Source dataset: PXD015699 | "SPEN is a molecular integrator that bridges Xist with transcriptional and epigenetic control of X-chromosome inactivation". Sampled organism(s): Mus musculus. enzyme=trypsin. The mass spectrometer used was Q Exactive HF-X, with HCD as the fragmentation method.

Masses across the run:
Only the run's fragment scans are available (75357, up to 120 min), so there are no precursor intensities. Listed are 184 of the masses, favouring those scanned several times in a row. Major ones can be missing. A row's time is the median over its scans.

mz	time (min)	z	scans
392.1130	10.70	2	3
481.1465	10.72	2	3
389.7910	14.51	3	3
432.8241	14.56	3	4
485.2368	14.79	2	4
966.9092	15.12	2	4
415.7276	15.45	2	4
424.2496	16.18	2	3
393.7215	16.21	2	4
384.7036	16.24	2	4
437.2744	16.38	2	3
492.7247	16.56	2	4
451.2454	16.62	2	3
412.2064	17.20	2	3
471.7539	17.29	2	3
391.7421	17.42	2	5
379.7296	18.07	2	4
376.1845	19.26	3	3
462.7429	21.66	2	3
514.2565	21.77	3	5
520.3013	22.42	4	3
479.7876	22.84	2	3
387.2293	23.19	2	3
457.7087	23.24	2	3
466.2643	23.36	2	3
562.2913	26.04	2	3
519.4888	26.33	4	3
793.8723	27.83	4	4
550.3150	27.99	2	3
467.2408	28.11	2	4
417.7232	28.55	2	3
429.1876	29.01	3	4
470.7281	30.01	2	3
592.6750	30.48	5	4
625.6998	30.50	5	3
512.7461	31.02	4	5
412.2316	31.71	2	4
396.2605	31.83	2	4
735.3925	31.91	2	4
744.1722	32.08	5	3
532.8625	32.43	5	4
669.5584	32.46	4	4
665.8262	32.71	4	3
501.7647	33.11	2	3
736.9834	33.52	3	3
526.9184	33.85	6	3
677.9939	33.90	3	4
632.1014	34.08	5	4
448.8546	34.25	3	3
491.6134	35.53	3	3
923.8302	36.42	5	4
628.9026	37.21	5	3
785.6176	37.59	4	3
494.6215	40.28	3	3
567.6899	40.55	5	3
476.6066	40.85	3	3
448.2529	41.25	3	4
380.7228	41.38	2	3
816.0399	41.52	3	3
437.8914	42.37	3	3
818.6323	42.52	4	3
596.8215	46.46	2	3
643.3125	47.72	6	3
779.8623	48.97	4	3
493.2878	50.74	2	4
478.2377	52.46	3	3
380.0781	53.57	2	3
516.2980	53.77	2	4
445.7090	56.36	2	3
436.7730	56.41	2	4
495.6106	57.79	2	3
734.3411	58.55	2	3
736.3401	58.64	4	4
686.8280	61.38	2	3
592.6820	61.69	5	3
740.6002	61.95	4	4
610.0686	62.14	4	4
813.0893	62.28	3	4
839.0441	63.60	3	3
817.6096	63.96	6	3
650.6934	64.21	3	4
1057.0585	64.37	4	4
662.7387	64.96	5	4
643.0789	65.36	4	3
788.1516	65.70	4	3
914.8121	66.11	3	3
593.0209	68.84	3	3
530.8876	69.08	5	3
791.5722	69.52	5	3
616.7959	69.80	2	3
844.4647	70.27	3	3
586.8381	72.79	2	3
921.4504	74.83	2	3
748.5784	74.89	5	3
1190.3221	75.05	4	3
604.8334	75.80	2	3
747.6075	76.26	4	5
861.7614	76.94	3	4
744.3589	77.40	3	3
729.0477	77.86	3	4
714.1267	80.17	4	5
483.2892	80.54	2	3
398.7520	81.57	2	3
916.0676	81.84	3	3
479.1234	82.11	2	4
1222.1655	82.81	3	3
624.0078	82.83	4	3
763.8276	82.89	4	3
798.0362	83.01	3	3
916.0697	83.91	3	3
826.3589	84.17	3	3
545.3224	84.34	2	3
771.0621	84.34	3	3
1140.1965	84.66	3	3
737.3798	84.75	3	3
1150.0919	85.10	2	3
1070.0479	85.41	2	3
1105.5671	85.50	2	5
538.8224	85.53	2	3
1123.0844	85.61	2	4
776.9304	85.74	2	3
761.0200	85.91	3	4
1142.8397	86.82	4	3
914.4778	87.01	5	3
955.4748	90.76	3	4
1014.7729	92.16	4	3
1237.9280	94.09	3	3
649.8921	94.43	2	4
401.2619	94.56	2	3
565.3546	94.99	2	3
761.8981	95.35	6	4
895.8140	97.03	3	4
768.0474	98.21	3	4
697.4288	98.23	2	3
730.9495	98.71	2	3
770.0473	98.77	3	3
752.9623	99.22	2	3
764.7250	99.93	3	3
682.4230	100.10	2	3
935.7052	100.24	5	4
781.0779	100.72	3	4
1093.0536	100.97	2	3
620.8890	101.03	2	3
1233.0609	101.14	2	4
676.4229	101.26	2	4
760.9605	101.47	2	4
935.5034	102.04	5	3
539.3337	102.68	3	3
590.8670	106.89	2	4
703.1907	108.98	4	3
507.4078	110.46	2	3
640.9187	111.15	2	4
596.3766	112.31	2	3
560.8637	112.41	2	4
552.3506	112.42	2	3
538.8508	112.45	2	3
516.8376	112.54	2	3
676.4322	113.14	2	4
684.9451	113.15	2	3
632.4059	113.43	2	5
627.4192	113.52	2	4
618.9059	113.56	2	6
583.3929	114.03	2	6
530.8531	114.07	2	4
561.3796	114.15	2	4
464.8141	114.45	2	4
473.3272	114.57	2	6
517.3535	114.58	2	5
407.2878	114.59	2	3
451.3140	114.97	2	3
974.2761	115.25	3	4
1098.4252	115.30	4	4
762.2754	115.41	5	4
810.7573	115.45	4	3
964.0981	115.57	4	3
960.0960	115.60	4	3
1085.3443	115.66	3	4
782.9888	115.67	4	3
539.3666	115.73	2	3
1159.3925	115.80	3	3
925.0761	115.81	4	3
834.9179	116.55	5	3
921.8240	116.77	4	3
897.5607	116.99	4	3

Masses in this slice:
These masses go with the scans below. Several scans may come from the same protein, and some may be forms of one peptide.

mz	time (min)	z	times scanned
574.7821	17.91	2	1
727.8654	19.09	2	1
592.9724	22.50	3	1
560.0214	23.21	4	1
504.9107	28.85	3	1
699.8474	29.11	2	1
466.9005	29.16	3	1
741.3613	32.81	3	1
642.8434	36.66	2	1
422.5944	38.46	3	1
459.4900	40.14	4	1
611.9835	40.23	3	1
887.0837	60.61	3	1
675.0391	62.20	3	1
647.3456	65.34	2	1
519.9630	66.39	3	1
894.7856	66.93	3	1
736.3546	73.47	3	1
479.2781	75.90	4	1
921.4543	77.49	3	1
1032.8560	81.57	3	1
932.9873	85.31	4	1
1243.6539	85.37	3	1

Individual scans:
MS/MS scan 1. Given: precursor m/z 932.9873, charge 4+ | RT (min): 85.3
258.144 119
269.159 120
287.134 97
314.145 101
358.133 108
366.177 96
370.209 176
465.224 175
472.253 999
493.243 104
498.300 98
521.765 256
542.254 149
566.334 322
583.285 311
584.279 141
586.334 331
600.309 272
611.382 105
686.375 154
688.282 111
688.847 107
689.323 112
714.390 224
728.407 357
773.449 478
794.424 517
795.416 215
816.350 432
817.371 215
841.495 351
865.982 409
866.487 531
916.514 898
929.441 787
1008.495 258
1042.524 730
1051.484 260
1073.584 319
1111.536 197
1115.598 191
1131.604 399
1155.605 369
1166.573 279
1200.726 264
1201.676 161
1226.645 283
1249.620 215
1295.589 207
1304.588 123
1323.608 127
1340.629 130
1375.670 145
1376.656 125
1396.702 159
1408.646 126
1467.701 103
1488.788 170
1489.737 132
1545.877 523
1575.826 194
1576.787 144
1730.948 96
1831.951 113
Best candidate: [+42.0106]-MEEKQQIILANQDGGTVTGGAPTFFVILKQPGNGK [90%]
Explained peaks:
  258.144 int. EK
  287.134 int. TGGA
  314.145 int. ANQ
  358.133 int. NQD
  465.224 b7++
  472.253 y5
  493.243 int. PTFF
  498.300 int. KQQI
  521.765 b8++
  583.285 y6-NH3
  600.309 y6
  728.407 y7
  773.449 y14++
  816.350 b6
  841.495 y8
  865.982 y17++
  866.487 y17++ 13C
  916.514 y18++
  929.441 b7
  1042.524 b8
  1073.584 y22++
  1155.605 b9
  1200.726 y11
  1226.645 b10
  1545.877 y14
  1730.948 y17
Apparently also in the isolation window: LQGELRPSFSPYLSPDSSTPYNTSLAGAPMPVTHL [z=4] - y2 269.159, y3 370.209, y7 794.424, b13 1488.788, b14 1575.826

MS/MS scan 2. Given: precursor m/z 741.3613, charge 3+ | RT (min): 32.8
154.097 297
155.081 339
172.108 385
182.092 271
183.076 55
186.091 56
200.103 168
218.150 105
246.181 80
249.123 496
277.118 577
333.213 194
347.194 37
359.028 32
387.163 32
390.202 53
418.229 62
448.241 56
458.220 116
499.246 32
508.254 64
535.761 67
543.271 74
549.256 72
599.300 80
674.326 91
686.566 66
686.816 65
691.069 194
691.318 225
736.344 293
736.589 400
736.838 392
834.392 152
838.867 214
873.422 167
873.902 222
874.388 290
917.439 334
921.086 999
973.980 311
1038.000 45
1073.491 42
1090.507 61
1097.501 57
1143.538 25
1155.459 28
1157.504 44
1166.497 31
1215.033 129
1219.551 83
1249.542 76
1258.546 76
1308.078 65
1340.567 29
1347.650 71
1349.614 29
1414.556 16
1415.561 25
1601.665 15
Best candidate: FELSGNQVKEQQSNSQAEAK [99%]
Explained peaks:
  218.150 y2
  249.123 a2
  277.118 b2
  347.194 y3
  387.163 int. SGNQ
  390.202 b3
  418.229 y4
  674.326 y12++
  834.392 y8
  873.422 y16++
  1038.000 y19++
  1073.491 y10-NH3
  1090.507 y10
  1219.551 y11
  1347.650 y12

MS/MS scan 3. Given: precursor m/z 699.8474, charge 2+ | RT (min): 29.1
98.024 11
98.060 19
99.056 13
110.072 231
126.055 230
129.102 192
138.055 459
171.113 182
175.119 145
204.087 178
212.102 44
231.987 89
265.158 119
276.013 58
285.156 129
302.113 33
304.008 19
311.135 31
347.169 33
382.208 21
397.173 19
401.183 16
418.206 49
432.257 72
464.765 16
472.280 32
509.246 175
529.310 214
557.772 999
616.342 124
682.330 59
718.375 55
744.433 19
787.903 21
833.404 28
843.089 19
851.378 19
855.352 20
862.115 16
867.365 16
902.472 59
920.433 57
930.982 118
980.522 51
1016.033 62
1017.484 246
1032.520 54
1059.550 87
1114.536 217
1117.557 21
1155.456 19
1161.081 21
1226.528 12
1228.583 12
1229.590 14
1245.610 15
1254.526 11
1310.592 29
Best candidate: VANPPSDADGQSLK [90%]
Explained peaks:
  129.102 y1-H2O
  171.113 b2
  285.156 b3
  382.208 b4
  397.173 int. PPSD
  509.246 y10++
  557.772 y11++
  718.375 y7
  833.404 y8
  920.433 y9
  1017.484 y10
  1114.536 y11
  1228.583 y12
  1229.590 y12 13C

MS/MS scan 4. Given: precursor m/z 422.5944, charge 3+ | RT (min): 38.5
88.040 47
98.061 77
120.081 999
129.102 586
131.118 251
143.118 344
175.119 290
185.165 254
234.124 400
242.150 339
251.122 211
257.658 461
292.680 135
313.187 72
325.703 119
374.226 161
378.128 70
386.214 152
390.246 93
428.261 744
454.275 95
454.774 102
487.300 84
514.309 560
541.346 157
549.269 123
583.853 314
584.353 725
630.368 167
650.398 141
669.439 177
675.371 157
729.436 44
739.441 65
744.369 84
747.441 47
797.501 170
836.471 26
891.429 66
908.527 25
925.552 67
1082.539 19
Best candidate: VGALQQKIPGVR [99%]
Explained peaks:
  129.102 a2
  175.119 y1
  242.150 int. GAL
  313.187 int. ALQ
  428.261 y4
  541.346 y5
  583.853 y11++
  669.439 y6
  797.501 y7
  908.527 y8-NH3
  925.552 y8

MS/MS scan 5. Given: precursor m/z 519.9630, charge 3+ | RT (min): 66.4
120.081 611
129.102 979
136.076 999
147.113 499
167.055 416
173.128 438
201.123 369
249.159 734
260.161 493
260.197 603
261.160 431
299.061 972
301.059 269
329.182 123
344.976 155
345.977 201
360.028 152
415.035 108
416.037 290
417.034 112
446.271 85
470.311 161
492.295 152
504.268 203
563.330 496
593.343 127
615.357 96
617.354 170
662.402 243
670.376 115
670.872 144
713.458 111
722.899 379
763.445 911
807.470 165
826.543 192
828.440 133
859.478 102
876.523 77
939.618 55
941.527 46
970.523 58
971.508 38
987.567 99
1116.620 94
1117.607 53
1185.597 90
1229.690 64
Best candidate: ISQLEKELIEDLK [99%]
Explained peaks:
  129.102 y1-H2O
  147.113 y1
  173.128 a2
  201.123 b2
  260.197 y2
  329.182 b3
  504.268 y4
  615.357 y10++
  617.354 y5
  670.376 y11-H2O++
  670.872 y11-NH3++
  722.899 y12++
  828.440 b7
  859.478 y7
  941.527 b8
  987.567 y8
  1116.620 y9
  1229.690 y10

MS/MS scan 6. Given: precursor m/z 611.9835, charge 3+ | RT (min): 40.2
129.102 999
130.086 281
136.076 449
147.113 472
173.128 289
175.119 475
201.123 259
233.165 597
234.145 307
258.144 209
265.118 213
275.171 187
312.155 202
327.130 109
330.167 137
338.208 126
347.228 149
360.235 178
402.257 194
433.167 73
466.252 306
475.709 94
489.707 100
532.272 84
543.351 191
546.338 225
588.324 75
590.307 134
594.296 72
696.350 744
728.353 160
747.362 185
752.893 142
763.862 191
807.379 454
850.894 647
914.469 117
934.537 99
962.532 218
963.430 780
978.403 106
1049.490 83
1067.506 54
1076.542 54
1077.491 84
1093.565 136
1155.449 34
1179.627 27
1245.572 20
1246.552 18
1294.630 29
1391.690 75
Best candidate: ISELPDNMLSTSRKDK [99%]
Explained peaks:
  129.102 y1-H2O
  130.086 y1-NH3
  147.113 y1
  173.128 a2
  201.123 b2
  312.155 b3-H2O
  327.130 int. PDN
  330.167 b3
  546.338 y4
  590.307 y10++
  696.350 y12++
  752.893 y13++
  934.537 y8
  1179.627 y10
  1294.630 y11
  1391.690 y12

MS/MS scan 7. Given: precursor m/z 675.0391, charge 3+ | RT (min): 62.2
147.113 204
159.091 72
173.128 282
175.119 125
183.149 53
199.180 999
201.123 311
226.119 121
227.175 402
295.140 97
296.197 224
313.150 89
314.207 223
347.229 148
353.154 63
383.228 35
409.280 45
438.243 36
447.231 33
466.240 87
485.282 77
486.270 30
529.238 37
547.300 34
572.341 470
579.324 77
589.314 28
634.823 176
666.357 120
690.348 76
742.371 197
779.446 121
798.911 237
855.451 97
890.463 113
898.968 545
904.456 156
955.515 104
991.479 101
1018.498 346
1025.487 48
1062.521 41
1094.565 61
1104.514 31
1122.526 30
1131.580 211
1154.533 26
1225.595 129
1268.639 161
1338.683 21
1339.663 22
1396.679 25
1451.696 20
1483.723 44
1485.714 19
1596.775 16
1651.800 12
Best candidate: ILSILSQHINSNMPQSLK [99%]
Explained peaks:
  147.113 y1
  173.128 int. LS-CO
  199.180 a2
  201.123 int. LS
  226.119 int. PQ
  227.175 b2
  295.140 int. PQS-H2O
  296.197 b3-H2O
  313.150 int. PQS
  314.207 b3
  347.229 y3
  353.154 int. SQH
  409.280 b4-H2O
  466.240 int. LSQH
  572.341 y5
  634.823 y11++
  742.371 y13++
  798.911 y14++
  855.451 y15++
  890.463 y16-NH3++
  898.968 y16++
  904.456 y8
  955.515 y17++
  1018.498 y9
  1131.580 y10
  1268.639 y11
  1483.723 y13

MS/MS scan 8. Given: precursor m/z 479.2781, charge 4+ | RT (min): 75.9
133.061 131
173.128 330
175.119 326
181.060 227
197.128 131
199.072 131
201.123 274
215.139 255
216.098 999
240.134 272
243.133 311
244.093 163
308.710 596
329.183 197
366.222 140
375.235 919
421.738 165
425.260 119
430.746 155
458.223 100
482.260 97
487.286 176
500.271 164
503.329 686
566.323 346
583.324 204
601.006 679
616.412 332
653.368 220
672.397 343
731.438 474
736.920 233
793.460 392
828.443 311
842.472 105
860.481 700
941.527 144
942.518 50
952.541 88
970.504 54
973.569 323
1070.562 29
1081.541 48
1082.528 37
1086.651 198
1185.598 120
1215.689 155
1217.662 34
Against scan 5, this peptide measures about 356.22 Da heavier. Recurring here: scan 5's b2, b3, b7 and b8. Shifted by that mass: that scan's y1 to 503.329 (y4 here), y2 to 616.412 (y5 here), y4 to 860.481 (y7 here), y5 to 973.569 (y8 here), y7 to 1215.689 (y10 here).
Best candidate: ISQLEKELIEDLKSLR [99%]
Explained peaks:
  173.128 a2
  175.119 y1
  201.123 b2
  215.139 int. LE-CO
  216.098 int. SQ
  243.133 int. LE
  308.710 y5++
  329.183 b3
  366.222 y6++
  375.235 y3
  421.738 y7-H2O++
  430.746 y7++
  458.223 int. SQLE
  487.286 y8++
  500.271 int. LEKE
  503.329 y4
  583.324 b10-H2O++
  601.006 y15+++
  616.412 y5
  672.397 y11++
  731.438 y6
  736.920 y12++
  793.460 y13++
  828.443 b7
  842.472 y7-H2O
  860.481 y7
  941.527 b8
  973.569 y8
  1086.651 y9
  1215.689 y10

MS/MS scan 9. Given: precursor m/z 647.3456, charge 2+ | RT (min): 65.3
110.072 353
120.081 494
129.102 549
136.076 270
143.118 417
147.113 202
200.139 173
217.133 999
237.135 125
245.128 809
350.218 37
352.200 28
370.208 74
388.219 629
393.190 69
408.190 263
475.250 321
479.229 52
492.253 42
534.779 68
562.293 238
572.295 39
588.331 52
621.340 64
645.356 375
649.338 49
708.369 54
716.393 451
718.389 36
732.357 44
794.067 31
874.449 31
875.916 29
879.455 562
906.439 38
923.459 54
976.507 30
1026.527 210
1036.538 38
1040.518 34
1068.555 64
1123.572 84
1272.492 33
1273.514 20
Best candidate: GLPFYAGLSPSGK [99%]
Explained peaks:
  120.081 imm F
  129.102 y1-H2O
  136.076 imm Y
  143.118 a2
  147.113 y1
  217.133 int. PF-CO
  245.128 int. PF
  370.208 y4-H2O
  388.219 y4
  408.190 int. PFY
  475.250 y5
  479.229 int. PFYA
  562.293 y11++
  588.331 y6
  621.340 a6
  645.356 y7
  649.338 b6
  716.393 y8
  879.455 y9
  1026.527 y10
  1123.572 y11

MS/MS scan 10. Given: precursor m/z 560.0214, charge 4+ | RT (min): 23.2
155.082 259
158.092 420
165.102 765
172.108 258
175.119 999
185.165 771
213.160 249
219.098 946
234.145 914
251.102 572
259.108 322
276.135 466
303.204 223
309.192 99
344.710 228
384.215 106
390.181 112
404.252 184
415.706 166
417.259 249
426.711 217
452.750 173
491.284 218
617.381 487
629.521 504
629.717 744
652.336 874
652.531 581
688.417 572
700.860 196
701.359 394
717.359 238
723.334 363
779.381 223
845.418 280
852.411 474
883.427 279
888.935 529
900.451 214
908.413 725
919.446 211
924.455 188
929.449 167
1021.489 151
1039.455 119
Best candidate: FQNASASRNEGGNSEASLKNR [90%]
Explained peaks:
  158.092 y1-NH3
  175.119 y1
  259.108 b2-NH3
  276.135 b2
  309.192 y5++
  344.710 y6++
  390.181 b3
  417.259 y3
  452.750 y8++
  617.381 y5
  688.417 y6
  845.418 y16++
  888.935 y17++
  924.455 y18++

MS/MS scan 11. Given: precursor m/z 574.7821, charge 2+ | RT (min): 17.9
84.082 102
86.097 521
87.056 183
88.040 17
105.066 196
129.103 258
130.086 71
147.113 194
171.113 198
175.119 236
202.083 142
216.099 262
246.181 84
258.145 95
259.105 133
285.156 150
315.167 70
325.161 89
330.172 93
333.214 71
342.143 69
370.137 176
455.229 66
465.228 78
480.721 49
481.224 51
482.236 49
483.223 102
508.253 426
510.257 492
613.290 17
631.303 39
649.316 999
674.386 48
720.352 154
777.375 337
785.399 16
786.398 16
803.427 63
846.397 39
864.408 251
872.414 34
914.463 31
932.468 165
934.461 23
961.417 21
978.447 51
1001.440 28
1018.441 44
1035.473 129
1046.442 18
Best candidate: LGNSGAPSSSSGK [99%]
Explained peaks:
  84.082 imm K-NH3
  86.097 imm L/I
  87.056 imm N
  129.103 y1-H2O
  130.086 y1-NH3
  147.113 y1
  171.113 b2
  202.083 int. NS
  216.099 int. SGA
  259.105 int. GNS
  285.156 b3
  325.161 y7++
  465.228 y5
  480.721 y11-H2O++
  481.224 y11-H2O++ 13C
  482.236 b6-H2O
  483.223 b6-NH3
  631.303 y7-H2O
  649.316 y7
  720.352 y8
  777.375 y9
  846.397 y10-H2O
  864.408 y10
  961.417 y11-NH3
  978.447 y11
  1018.441 y12-NH3
  1035.473 y12

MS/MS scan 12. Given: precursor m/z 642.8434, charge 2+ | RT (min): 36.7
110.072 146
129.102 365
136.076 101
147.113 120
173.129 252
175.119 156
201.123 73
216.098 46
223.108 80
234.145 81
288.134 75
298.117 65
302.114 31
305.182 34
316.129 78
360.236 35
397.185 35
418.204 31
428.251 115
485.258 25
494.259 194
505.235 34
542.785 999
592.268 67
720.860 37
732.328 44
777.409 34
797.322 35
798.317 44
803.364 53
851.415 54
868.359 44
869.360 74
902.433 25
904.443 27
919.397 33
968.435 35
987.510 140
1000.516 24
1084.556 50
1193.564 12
Best candidate: ISPPETQNLASK [90%]
Explained peaks:
  129.102 y1-H2O
  147.113 y1
  173.129 a2
  201.123 b2
  234.145 y2
  305.182 y3
  485.258 y9-H2O++
  494.259 y9++
  542.785 y10++
  987.510 y9
  1084.556 y10

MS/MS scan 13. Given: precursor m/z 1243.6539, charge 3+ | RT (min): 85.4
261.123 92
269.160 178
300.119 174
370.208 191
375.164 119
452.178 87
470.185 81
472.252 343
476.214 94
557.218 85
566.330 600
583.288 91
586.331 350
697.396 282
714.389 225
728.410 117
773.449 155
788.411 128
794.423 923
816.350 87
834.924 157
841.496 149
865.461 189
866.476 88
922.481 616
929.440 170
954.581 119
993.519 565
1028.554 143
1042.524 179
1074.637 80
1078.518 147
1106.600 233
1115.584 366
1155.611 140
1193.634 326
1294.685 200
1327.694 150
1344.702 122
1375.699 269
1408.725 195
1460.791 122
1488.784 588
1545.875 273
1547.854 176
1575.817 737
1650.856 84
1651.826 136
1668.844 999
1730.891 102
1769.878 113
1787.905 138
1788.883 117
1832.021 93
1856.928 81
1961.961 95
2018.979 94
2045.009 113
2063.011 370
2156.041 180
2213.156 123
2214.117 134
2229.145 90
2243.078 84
The same neutral mass as scan 1, at another charge and at about the same time. The peaks in common include that scan's b7, b8, b9, y5, y7, y8, y14 and y14++.
Best candidate: [+42.0106]-MEEKQQIILANQDGGTVTGGAPTFFVILKQPGNGK [90%]
Explained peaks:
  472.252 y5
  583.288 y6-NH3
  728.410 y7
  773.449 y14++
  816.350 b6
  841.496 y8
  929.440 b7
  954.581 y9
  1042.524 b8
  1155.611 b9
  1545.875 y14
  1668.844 b31-H2O++
  1832.021 y18
Apparently also in the isolation window: LQGELRPSFSPYLSPDSSTPYNTSLAGAPMPVTHL [z=3] - y2 269.160, y3 370.208, y5 566.330, b6 697.396, y7 794.423, y8 865.461, y9 922.481, y10 993.519, b9 1028.554, y11 1106.600, b10 1115.584, y12 1193.634, y13 1294.685, b12 1375.699, y14 1408.725, b13 1488.784, b14 1575.817, b16 1787.905, y18 1856.928, b18 1961.961, b19 2063.011, y21 2156.041, y22 2243.078

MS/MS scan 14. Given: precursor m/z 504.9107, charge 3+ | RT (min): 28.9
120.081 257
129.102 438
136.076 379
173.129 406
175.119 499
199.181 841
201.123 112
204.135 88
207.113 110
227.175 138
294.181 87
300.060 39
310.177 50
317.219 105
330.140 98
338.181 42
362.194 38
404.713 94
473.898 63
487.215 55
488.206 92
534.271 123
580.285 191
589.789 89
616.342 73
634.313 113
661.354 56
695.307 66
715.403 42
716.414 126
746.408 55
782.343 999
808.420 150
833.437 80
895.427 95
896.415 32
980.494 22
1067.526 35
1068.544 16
Best candidate: GSTAESFSGKEDLGK [99%]
Explained peaks:
  120.081 imm F
  129.102 y1-H2O
  204.135 y2
  317.219 y3
  534.271 y10++
  589.789 y11-H2O++
  634.313 y12++
  746.408 y7
  833.437 y8
  980.494 y9
  1067.526 y10

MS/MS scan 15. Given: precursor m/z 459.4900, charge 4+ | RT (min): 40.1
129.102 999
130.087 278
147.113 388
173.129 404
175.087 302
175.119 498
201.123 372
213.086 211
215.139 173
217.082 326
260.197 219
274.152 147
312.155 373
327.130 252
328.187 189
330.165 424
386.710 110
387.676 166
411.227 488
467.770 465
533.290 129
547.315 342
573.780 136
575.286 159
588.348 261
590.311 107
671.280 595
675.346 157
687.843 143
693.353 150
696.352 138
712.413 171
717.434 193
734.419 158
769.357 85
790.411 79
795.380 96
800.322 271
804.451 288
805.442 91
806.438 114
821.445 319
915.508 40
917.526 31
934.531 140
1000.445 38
Best candidate: ISELPDNMLSTSRKDK at M+1 [99%]
Explained peaks:
  129.102 y1-H2O
  130.087 y1-NH3
  147.113 y1
  173.129 a2
  201.123 b2
  312.155 b3-H2O
  327.130 int. PDN
  330.165 b3
  411.227 y7++
  467.770 y8++
  533.290 y9++
  590.311 y10++
  687.843 y12-NH3++
  696.352 y12++
  734.419 y6
  821.445 y7
  934.531 y8

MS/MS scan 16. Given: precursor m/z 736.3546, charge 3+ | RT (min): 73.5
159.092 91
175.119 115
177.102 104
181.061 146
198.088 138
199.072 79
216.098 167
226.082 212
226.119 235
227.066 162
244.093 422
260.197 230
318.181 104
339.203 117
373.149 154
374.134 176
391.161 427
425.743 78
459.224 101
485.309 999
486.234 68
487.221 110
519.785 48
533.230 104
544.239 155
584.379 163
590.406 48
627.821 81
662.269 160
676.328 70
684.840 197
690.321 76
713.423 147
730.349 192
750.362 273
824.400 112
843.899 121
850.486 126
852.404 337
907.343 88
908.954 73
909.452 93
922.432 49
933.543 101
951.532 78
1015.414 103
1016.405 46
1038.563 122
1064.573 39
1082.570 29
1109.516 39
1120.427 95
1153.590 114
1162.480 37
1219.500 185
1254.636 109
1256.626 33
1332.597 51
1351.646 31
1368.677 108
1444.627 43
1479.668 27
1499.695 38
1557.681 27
Best candidate: QDFLGFMNTDSTHEVPQLK [99%]
Explained peaks:
  216.098 a2
  226.082 b2-H2O
  226.119 int. PQ
  227.066 b2-NH3
  244.093 b2
  260.197 y2
  318.181 int. FLG
  339.203 int. PQL
  373.149 b3-H2O
  374.134 b3-NH3
  391.161 b3
  425.743 y7++
  485.309 y4
  486.234 b4-H2O
  487.221 b4-NH3
  519.785 y9++
  544.239 b5-NH3
  584.379 y5
  627.821 y11++
  676.328 y12-NH3++
  684.840 y12++
  690.321 b6-H2O
  713.423 y6
  730.349 p-H2O+++
  750.362 y13++
  843.899 y15-NH3++
  850.486 y7
  852.404 y15++
  908.954 y16++
  909.452 y16++ 13C
  951.532 y8
  1038.563 y9
  1153.590 y10
  1254.636 y11
  1351.646 y12-NH3
  1368.677 y12
  1499.695 y13

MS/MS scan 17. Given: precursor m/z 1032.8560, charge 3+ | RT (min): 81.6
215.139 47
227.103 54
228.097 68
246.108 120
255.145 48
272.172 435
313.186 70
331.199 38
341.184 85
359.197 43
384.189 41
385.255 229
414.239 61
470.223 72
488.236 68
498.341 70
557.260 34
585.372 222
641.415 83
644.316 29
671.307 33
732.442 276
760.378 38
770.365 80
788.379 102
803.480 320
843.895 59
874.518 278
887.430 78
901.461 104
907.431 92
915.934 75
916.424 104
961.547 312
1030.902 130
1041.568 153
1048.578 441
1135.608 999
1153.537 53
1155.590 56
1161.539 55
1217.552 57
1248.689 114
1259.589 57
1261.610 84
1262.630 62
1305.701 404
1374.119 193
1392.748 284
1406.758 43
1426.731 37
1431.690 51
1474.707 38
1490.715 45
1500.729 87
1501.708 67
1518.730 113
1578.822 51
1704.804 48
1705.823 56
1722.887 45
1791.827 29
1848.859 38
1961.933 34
Best candidate: SGTIESGGVLKTEDGSWSGISSSAAFSIIPR [99%]
Explained peaks:
  215.139 int. TI
  228.097 b3-H2O
  246.108 b3
  255.145 y2-NH3
  272.172 y2
  331.199 a4
  341.184 b4-H2O
  359.197 b4
  385.255 y3
  470.223 b5-H2O
  488.236 b5
  498.341 y4
  557.260 b6-H2O
  585.372 y5
  671.307 b8-H2O
  732.442 y6
  760.378 a9
  770.365 b9-H2O
  788.379 b9
  803.480 y7
  843.895 b17-H2O++
  874.518 y8
  901.461 b10
  915.934 b19-H2O++
  916.424 b19-NH3++
  961.547 y9
  1048.578 y10
  1135.608 y11
  1248.689 y12
  1305.701 y13
  1392.748 y14
  1431.690 b15
  1500.729 b16-H2O
  1501.708 b16-NH3
  1518.730 b16
  1578.822 y15
  1704.804 b17
  1722.887 y17
  1791.827 b18
  1848.859 b19
  1961.933 b20

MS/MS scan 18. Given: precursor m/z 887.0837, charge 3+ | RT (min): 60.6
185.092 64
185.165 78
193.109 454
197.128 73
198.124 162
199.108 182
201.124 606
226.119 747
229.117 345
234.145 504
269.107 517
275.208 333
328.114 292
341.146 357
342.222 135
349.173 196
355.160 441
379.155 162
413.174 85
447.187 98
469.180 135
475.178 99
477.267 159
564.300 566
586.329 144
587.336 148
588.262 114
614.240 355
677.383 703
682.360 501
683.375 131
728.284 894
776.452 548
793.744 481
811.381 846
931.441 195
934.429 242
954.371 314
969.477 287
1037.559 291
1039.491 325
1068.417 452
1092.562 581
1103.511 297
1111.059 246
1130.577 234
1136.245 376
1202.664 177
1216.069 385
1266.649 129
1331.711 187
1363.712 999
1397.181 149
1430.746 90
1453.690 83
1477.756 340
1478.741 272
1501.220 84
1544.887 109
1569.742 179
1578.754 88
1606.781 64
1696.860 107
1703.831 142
Best candidate: VEPQEGSDNPENPDDFLVLSKDSK [99%]
Explained peaks:
  201.124 a2
  229.117 b2
  234.145 y2
  328.114 int. PDD
  341.146 int. NPE
  349.173 y3
  355.160 int. EPQ
  477.267 y4
  564.300 y5
  614.240 int. PQEGSD
  677.383 y6
  682.360 y12++
  776.452 y7
  1103.511 y20++
  1216.069 y22++
  1266.649 y11
  1363.712 y12
  1477.756 y13

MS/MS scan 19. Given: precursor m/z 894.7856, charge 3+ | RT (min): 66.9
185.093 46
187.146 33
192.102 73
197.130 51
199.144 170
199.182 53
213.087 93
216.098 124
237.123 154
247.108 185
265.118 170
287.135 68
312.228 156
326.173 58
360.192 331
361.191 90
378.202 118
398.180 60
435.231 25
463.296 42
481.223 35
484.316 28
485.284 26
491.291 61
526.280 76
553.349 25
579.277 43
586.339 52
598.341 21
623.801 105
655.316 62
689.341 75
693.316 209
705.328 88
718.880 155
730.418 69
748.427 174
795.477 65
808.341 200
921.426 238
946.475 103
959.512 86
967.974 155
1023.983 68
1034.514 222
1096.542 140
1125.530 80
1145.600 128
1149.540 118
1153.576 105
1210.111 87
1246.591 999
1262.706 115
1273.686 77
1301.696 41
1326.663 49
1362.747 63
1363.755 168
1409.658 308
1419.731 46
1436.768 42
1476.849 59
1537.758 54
Best candidate: YTLLKEPNWKYPDILDNSSTER [99%]
Explained peaks:
  185.093 int. PD-CO
  213.087 int. PD
  237.123 a2
  247.108 b2-H2O
  265.118 b2
  287.135 y2-NH3
  326.173 int. PDI
  360.192 b3-H2O
  378.202 b3
  398.180 int. PNW
  484.316 int. LLKE
  491.291 b4
  526.280 int. PNWK
  579.277 y5
  623.801 y11++
  689.341 int. PNWKY
  693.316 y6
  705.328 y12++
  718.880 b11++
  730.418 b6-H2O
  748.427 b6
  808.341 y7
  921.426 y8
  959.512 b8
  967.974 y16++
  1023.983 y17-NH3++
  1034.514 y9
  1096.542 y18++
  1145.600 b9
  1149.540 y10
  1246.591 y11
  1273.686 b10
  1409.658 y12
  1419.731 b11-NH3
  1436.768 b11
  1537.758 y13

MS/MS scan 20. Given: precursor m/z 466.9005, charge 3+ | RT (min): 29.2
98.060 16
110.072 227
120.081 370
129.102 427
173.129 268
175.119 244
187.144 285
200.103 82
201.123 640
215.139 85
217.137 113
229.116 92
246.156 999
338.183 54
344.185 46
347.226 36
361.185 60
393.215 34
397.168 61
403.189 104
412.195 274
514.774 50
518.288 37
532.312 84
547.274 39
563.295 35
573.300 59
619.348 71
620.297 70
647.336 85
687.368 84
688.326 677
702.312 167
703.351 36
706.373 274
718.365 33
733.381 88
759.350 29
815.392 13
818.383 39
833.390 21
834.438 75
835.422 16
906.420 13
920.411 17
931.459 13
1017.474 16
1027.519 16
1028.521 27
Same neutral mass as scan 3, in a different charge state and at about the same time. Shared peaks include scan 3's y7, y8 and y10.
Best candidate: VANPPSDADGQSLK [90%]
Explained peaks:
  129.102 y1-H2O
  347.226 y3
  532.312 y5
  647.336 y6
  718.365 y7
  815.392 y8-H2O
  833.390 y8
  920.411 y9
  1017.474 y10

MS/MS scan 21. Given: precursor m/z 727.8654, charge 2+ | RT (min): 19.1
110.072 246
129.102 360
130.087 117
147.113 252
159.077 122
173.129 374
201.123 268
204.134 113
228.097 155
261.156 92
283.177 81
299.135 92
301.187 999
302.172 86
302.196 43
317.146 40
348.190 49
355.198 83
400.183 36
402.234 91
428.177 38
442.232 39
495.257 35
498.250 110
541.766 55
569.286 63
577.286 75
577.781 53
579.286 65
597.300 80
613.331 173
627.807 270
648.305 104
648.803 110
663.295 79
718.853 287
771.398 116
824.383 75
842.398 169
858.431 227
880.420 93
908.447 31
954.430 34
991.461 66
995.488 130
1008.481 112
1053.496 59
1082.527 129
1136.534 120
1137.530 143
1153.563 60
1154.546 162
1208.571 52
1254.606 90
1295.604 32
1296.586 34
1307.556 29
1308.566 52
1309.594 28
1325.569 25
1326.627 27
Best candidate: TVTASHSASPNTPGK [99%]
Explained peaks:
  110.072 imm H
  129.102 y1-H2O
  130.087 y1-NH3
  147.113 y1
  173.129 a2
  201.123 b2
  204.134 y2
  283.177 y3-H2O
  299.135 int. SPN
  301.187 y3
  302.172 b3
  355.198 b4-H2O
  400.183 int. SPNT
  402.234 y4
  442.232 b5-H2O
  498.250 y10++
  541.766 y11++
  577.286 y12++
  577.781 b12++
  579.286 b6-H2O
  597.300 b6
  613.331 y6
  627.807 y13++
  718.853 p-H2O++
  771.398 y8
  824.383 b9-H2O
  842.398 b9
  858.431 y9
  995.488 y10
  1053.496 b11
  1082.527 y11
  1136.534 b12-H2O
  1153.563 y12
  1154.546 b12
  1254.606 y13
Apparently also in the isolation window: GTSAEQDNRFSNK [z=2] - b2 159.077, y2 261.156, b4 317.146, y3 348.190, y4 495.257, y8 1008.481, y9 1137.530, y10 1208.571, y11 1295.604, b12 1307.556

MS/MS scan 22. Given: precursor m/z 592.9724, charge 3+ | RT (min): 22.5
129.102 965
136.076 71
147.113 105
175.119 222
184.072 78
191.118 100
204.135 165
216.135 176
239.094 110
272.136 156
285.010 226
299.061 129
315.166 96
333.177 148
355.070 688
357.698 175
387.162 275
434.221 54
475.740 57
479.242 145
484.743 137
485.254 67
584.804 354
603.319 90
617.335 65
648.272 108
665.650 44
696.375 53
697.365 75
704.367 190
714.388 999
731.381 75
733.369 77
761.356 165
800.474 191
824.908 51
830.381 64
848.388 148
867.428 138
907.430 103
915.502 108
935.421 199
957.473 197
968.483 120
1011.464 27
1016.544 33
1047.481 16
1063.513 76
Best candidate: GFRDDGLSSKPQREGK [99%]
Explained peaks:
  129.102 y1-H2O
  147.113 y1
  204.135 y2
  315.166 y3-H2O
  333.177 y3
  357.698 y6++
  387.162 int. RDD
  617.335 y5
  648.272 b6
  696.375 y6-H2O
  697.365 y6-NH3
  714.388 y6
  761.356 b7
  830.381 b8-H2O
  848.388 b8
  907.430 a9
  935.421 b9
  1016.544 y9
  1063.513 b10

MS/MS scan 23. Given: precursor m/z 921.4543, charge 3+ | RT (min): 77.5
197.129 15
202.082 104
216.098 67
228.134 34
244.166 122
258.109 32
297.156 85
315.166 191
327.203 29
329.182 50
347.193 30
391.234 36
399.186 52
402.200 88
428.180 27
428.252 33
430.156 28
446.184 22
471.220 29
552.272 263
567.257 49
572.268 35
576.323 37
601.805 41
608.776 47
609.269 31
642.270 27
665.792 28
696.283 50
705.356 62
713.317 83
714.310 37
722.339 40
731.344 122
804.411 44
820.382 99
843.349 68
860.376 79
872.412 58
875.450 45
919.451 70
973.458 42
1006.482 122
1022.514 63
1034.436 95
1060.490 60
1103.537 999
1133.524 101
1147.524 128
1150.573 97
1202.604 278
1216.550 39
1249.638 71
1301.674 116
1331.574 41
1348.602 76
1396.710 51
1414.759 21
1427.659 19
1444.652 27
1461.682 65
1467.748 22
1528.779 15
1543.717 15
Best candidate: NSLSSTSDNQVTNLVVPSVDENAFPK [99%]
Explained peaks:
  197.129 int. VP
  202.082 b2
  216.098 int. TN
  228.134 int. QV
  244.166 y2
  297.156 b3-H2O
  315.166 b3
  327.203 int. NLV
  329.182 int. QVT
  391.234 y3
  399.186 int. PSVD
  402.200 b4
  428.252 int. VTNL
  430.156 int. DENA
  471.220 b5-H2O
  552.272 y10++
  572.268 b6-H2O
  601.805 y11++
  642.270 int. PSVDEN
  705.356 y6
  820.382 y7
  919.451 y8
  1006.482 y9
  1034.436 b10
  1103.537 y10
  1202.604 y11
  1216.550 b12-H2O
  1301.674 y12
  1331.574 b13-NH3
  1348.602 b13
  1414.759 y13
  1444.652 b14-NH3
  1461.682 b14
  1543.717 b15-NH3
Apparently also in the isolation window: STGEAFVQFASQEIAEK [z=2] - y3 347.193, y7 804.411, y8 875.450, y9 1022.514, y10 1150.573, y11 1249.638, y12 1396.710, y13 1467.748

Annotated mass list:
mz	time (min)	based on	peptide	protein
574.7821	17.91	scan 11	LGNSGAPSSSSGK	Mga
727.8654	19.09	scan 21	TVTASHSASPNTPGK	Mga
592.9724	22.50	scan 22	GFRDDGLSSKPQREGK	Mga
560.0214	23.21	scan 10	FQNASASRNEGGNSEASLKNR	Mga
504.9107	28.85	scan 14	GSTAESFSGKEDLGK	Mga
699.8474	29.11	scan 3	VANPPSDADGQSLK	Mga
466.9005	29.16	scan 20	VANPPSDADGQSLK	Mga
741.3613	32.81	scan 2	FELSGNQVKEQQSNSQAEAK	Mga
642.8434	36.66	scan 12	ISPPETQNLASK	Mga
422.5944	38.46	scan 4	VGALQQKIPGVR	Mga
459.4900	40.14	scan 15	ISELPDNMLSTSRKDK at M+1	Mga
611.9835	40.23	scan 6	ISELPDNMLSTSRKDK	Mga
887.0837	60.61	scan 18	VEPQEGSDNPENPDDFLVLSKDSK	Mga
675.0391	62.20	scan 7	ILSILSQHINSNMPQSLK	Mga
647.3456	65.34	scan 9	GLPFYAGLSPSGK	Mga
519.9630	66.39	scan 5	ISQLEKELIEDLK	Mga
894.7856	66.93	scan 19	YTLLKEPNWKYPDILDNSSTER	Mga
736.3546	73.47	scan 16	QDFLGFMNTDSTHEVPQLK	Mga
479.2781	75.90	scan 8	ISQLEKELIEDLKSLR	Mga
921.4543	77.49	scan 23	NSLSSTSDNQVTNLVVPSVDENAFPK	Mga
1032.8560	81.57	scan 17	SGTIESGGVLKTEDGSWSGISSSAAFSIIPR	Mga
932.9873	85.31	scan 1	[+42.0106]-MEEKQQIILANQDGGTVTGGAPTFFVILKQPGNGK	Mga
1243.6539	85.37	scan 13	[+42.0106]-MEEKQQIILANQDGGTVTGGAPTFFVILKQPGNGK	Mga

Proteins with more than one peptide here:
- Scans 1, 2, 3, 4, 5, 6, 7, 8, 9, 10, 11, 12, 13, 14, 15, 16, 17, 18, 19, 20, 21, 22 and 23: 20 peptides of MAX gene-associated protein (Mga, A2AWL7). These scans cover residues 1-35, 257-272, 330-348, 481-496, 540-561, 568-582, 596-610, 700-715, 796-816, 938-963, 1344-1361, 1442-1454, 1538-1549, 1856-1867, 2061-2104, 2169-2199, 2934-2947 and 2991-3003 of its 3003 residues.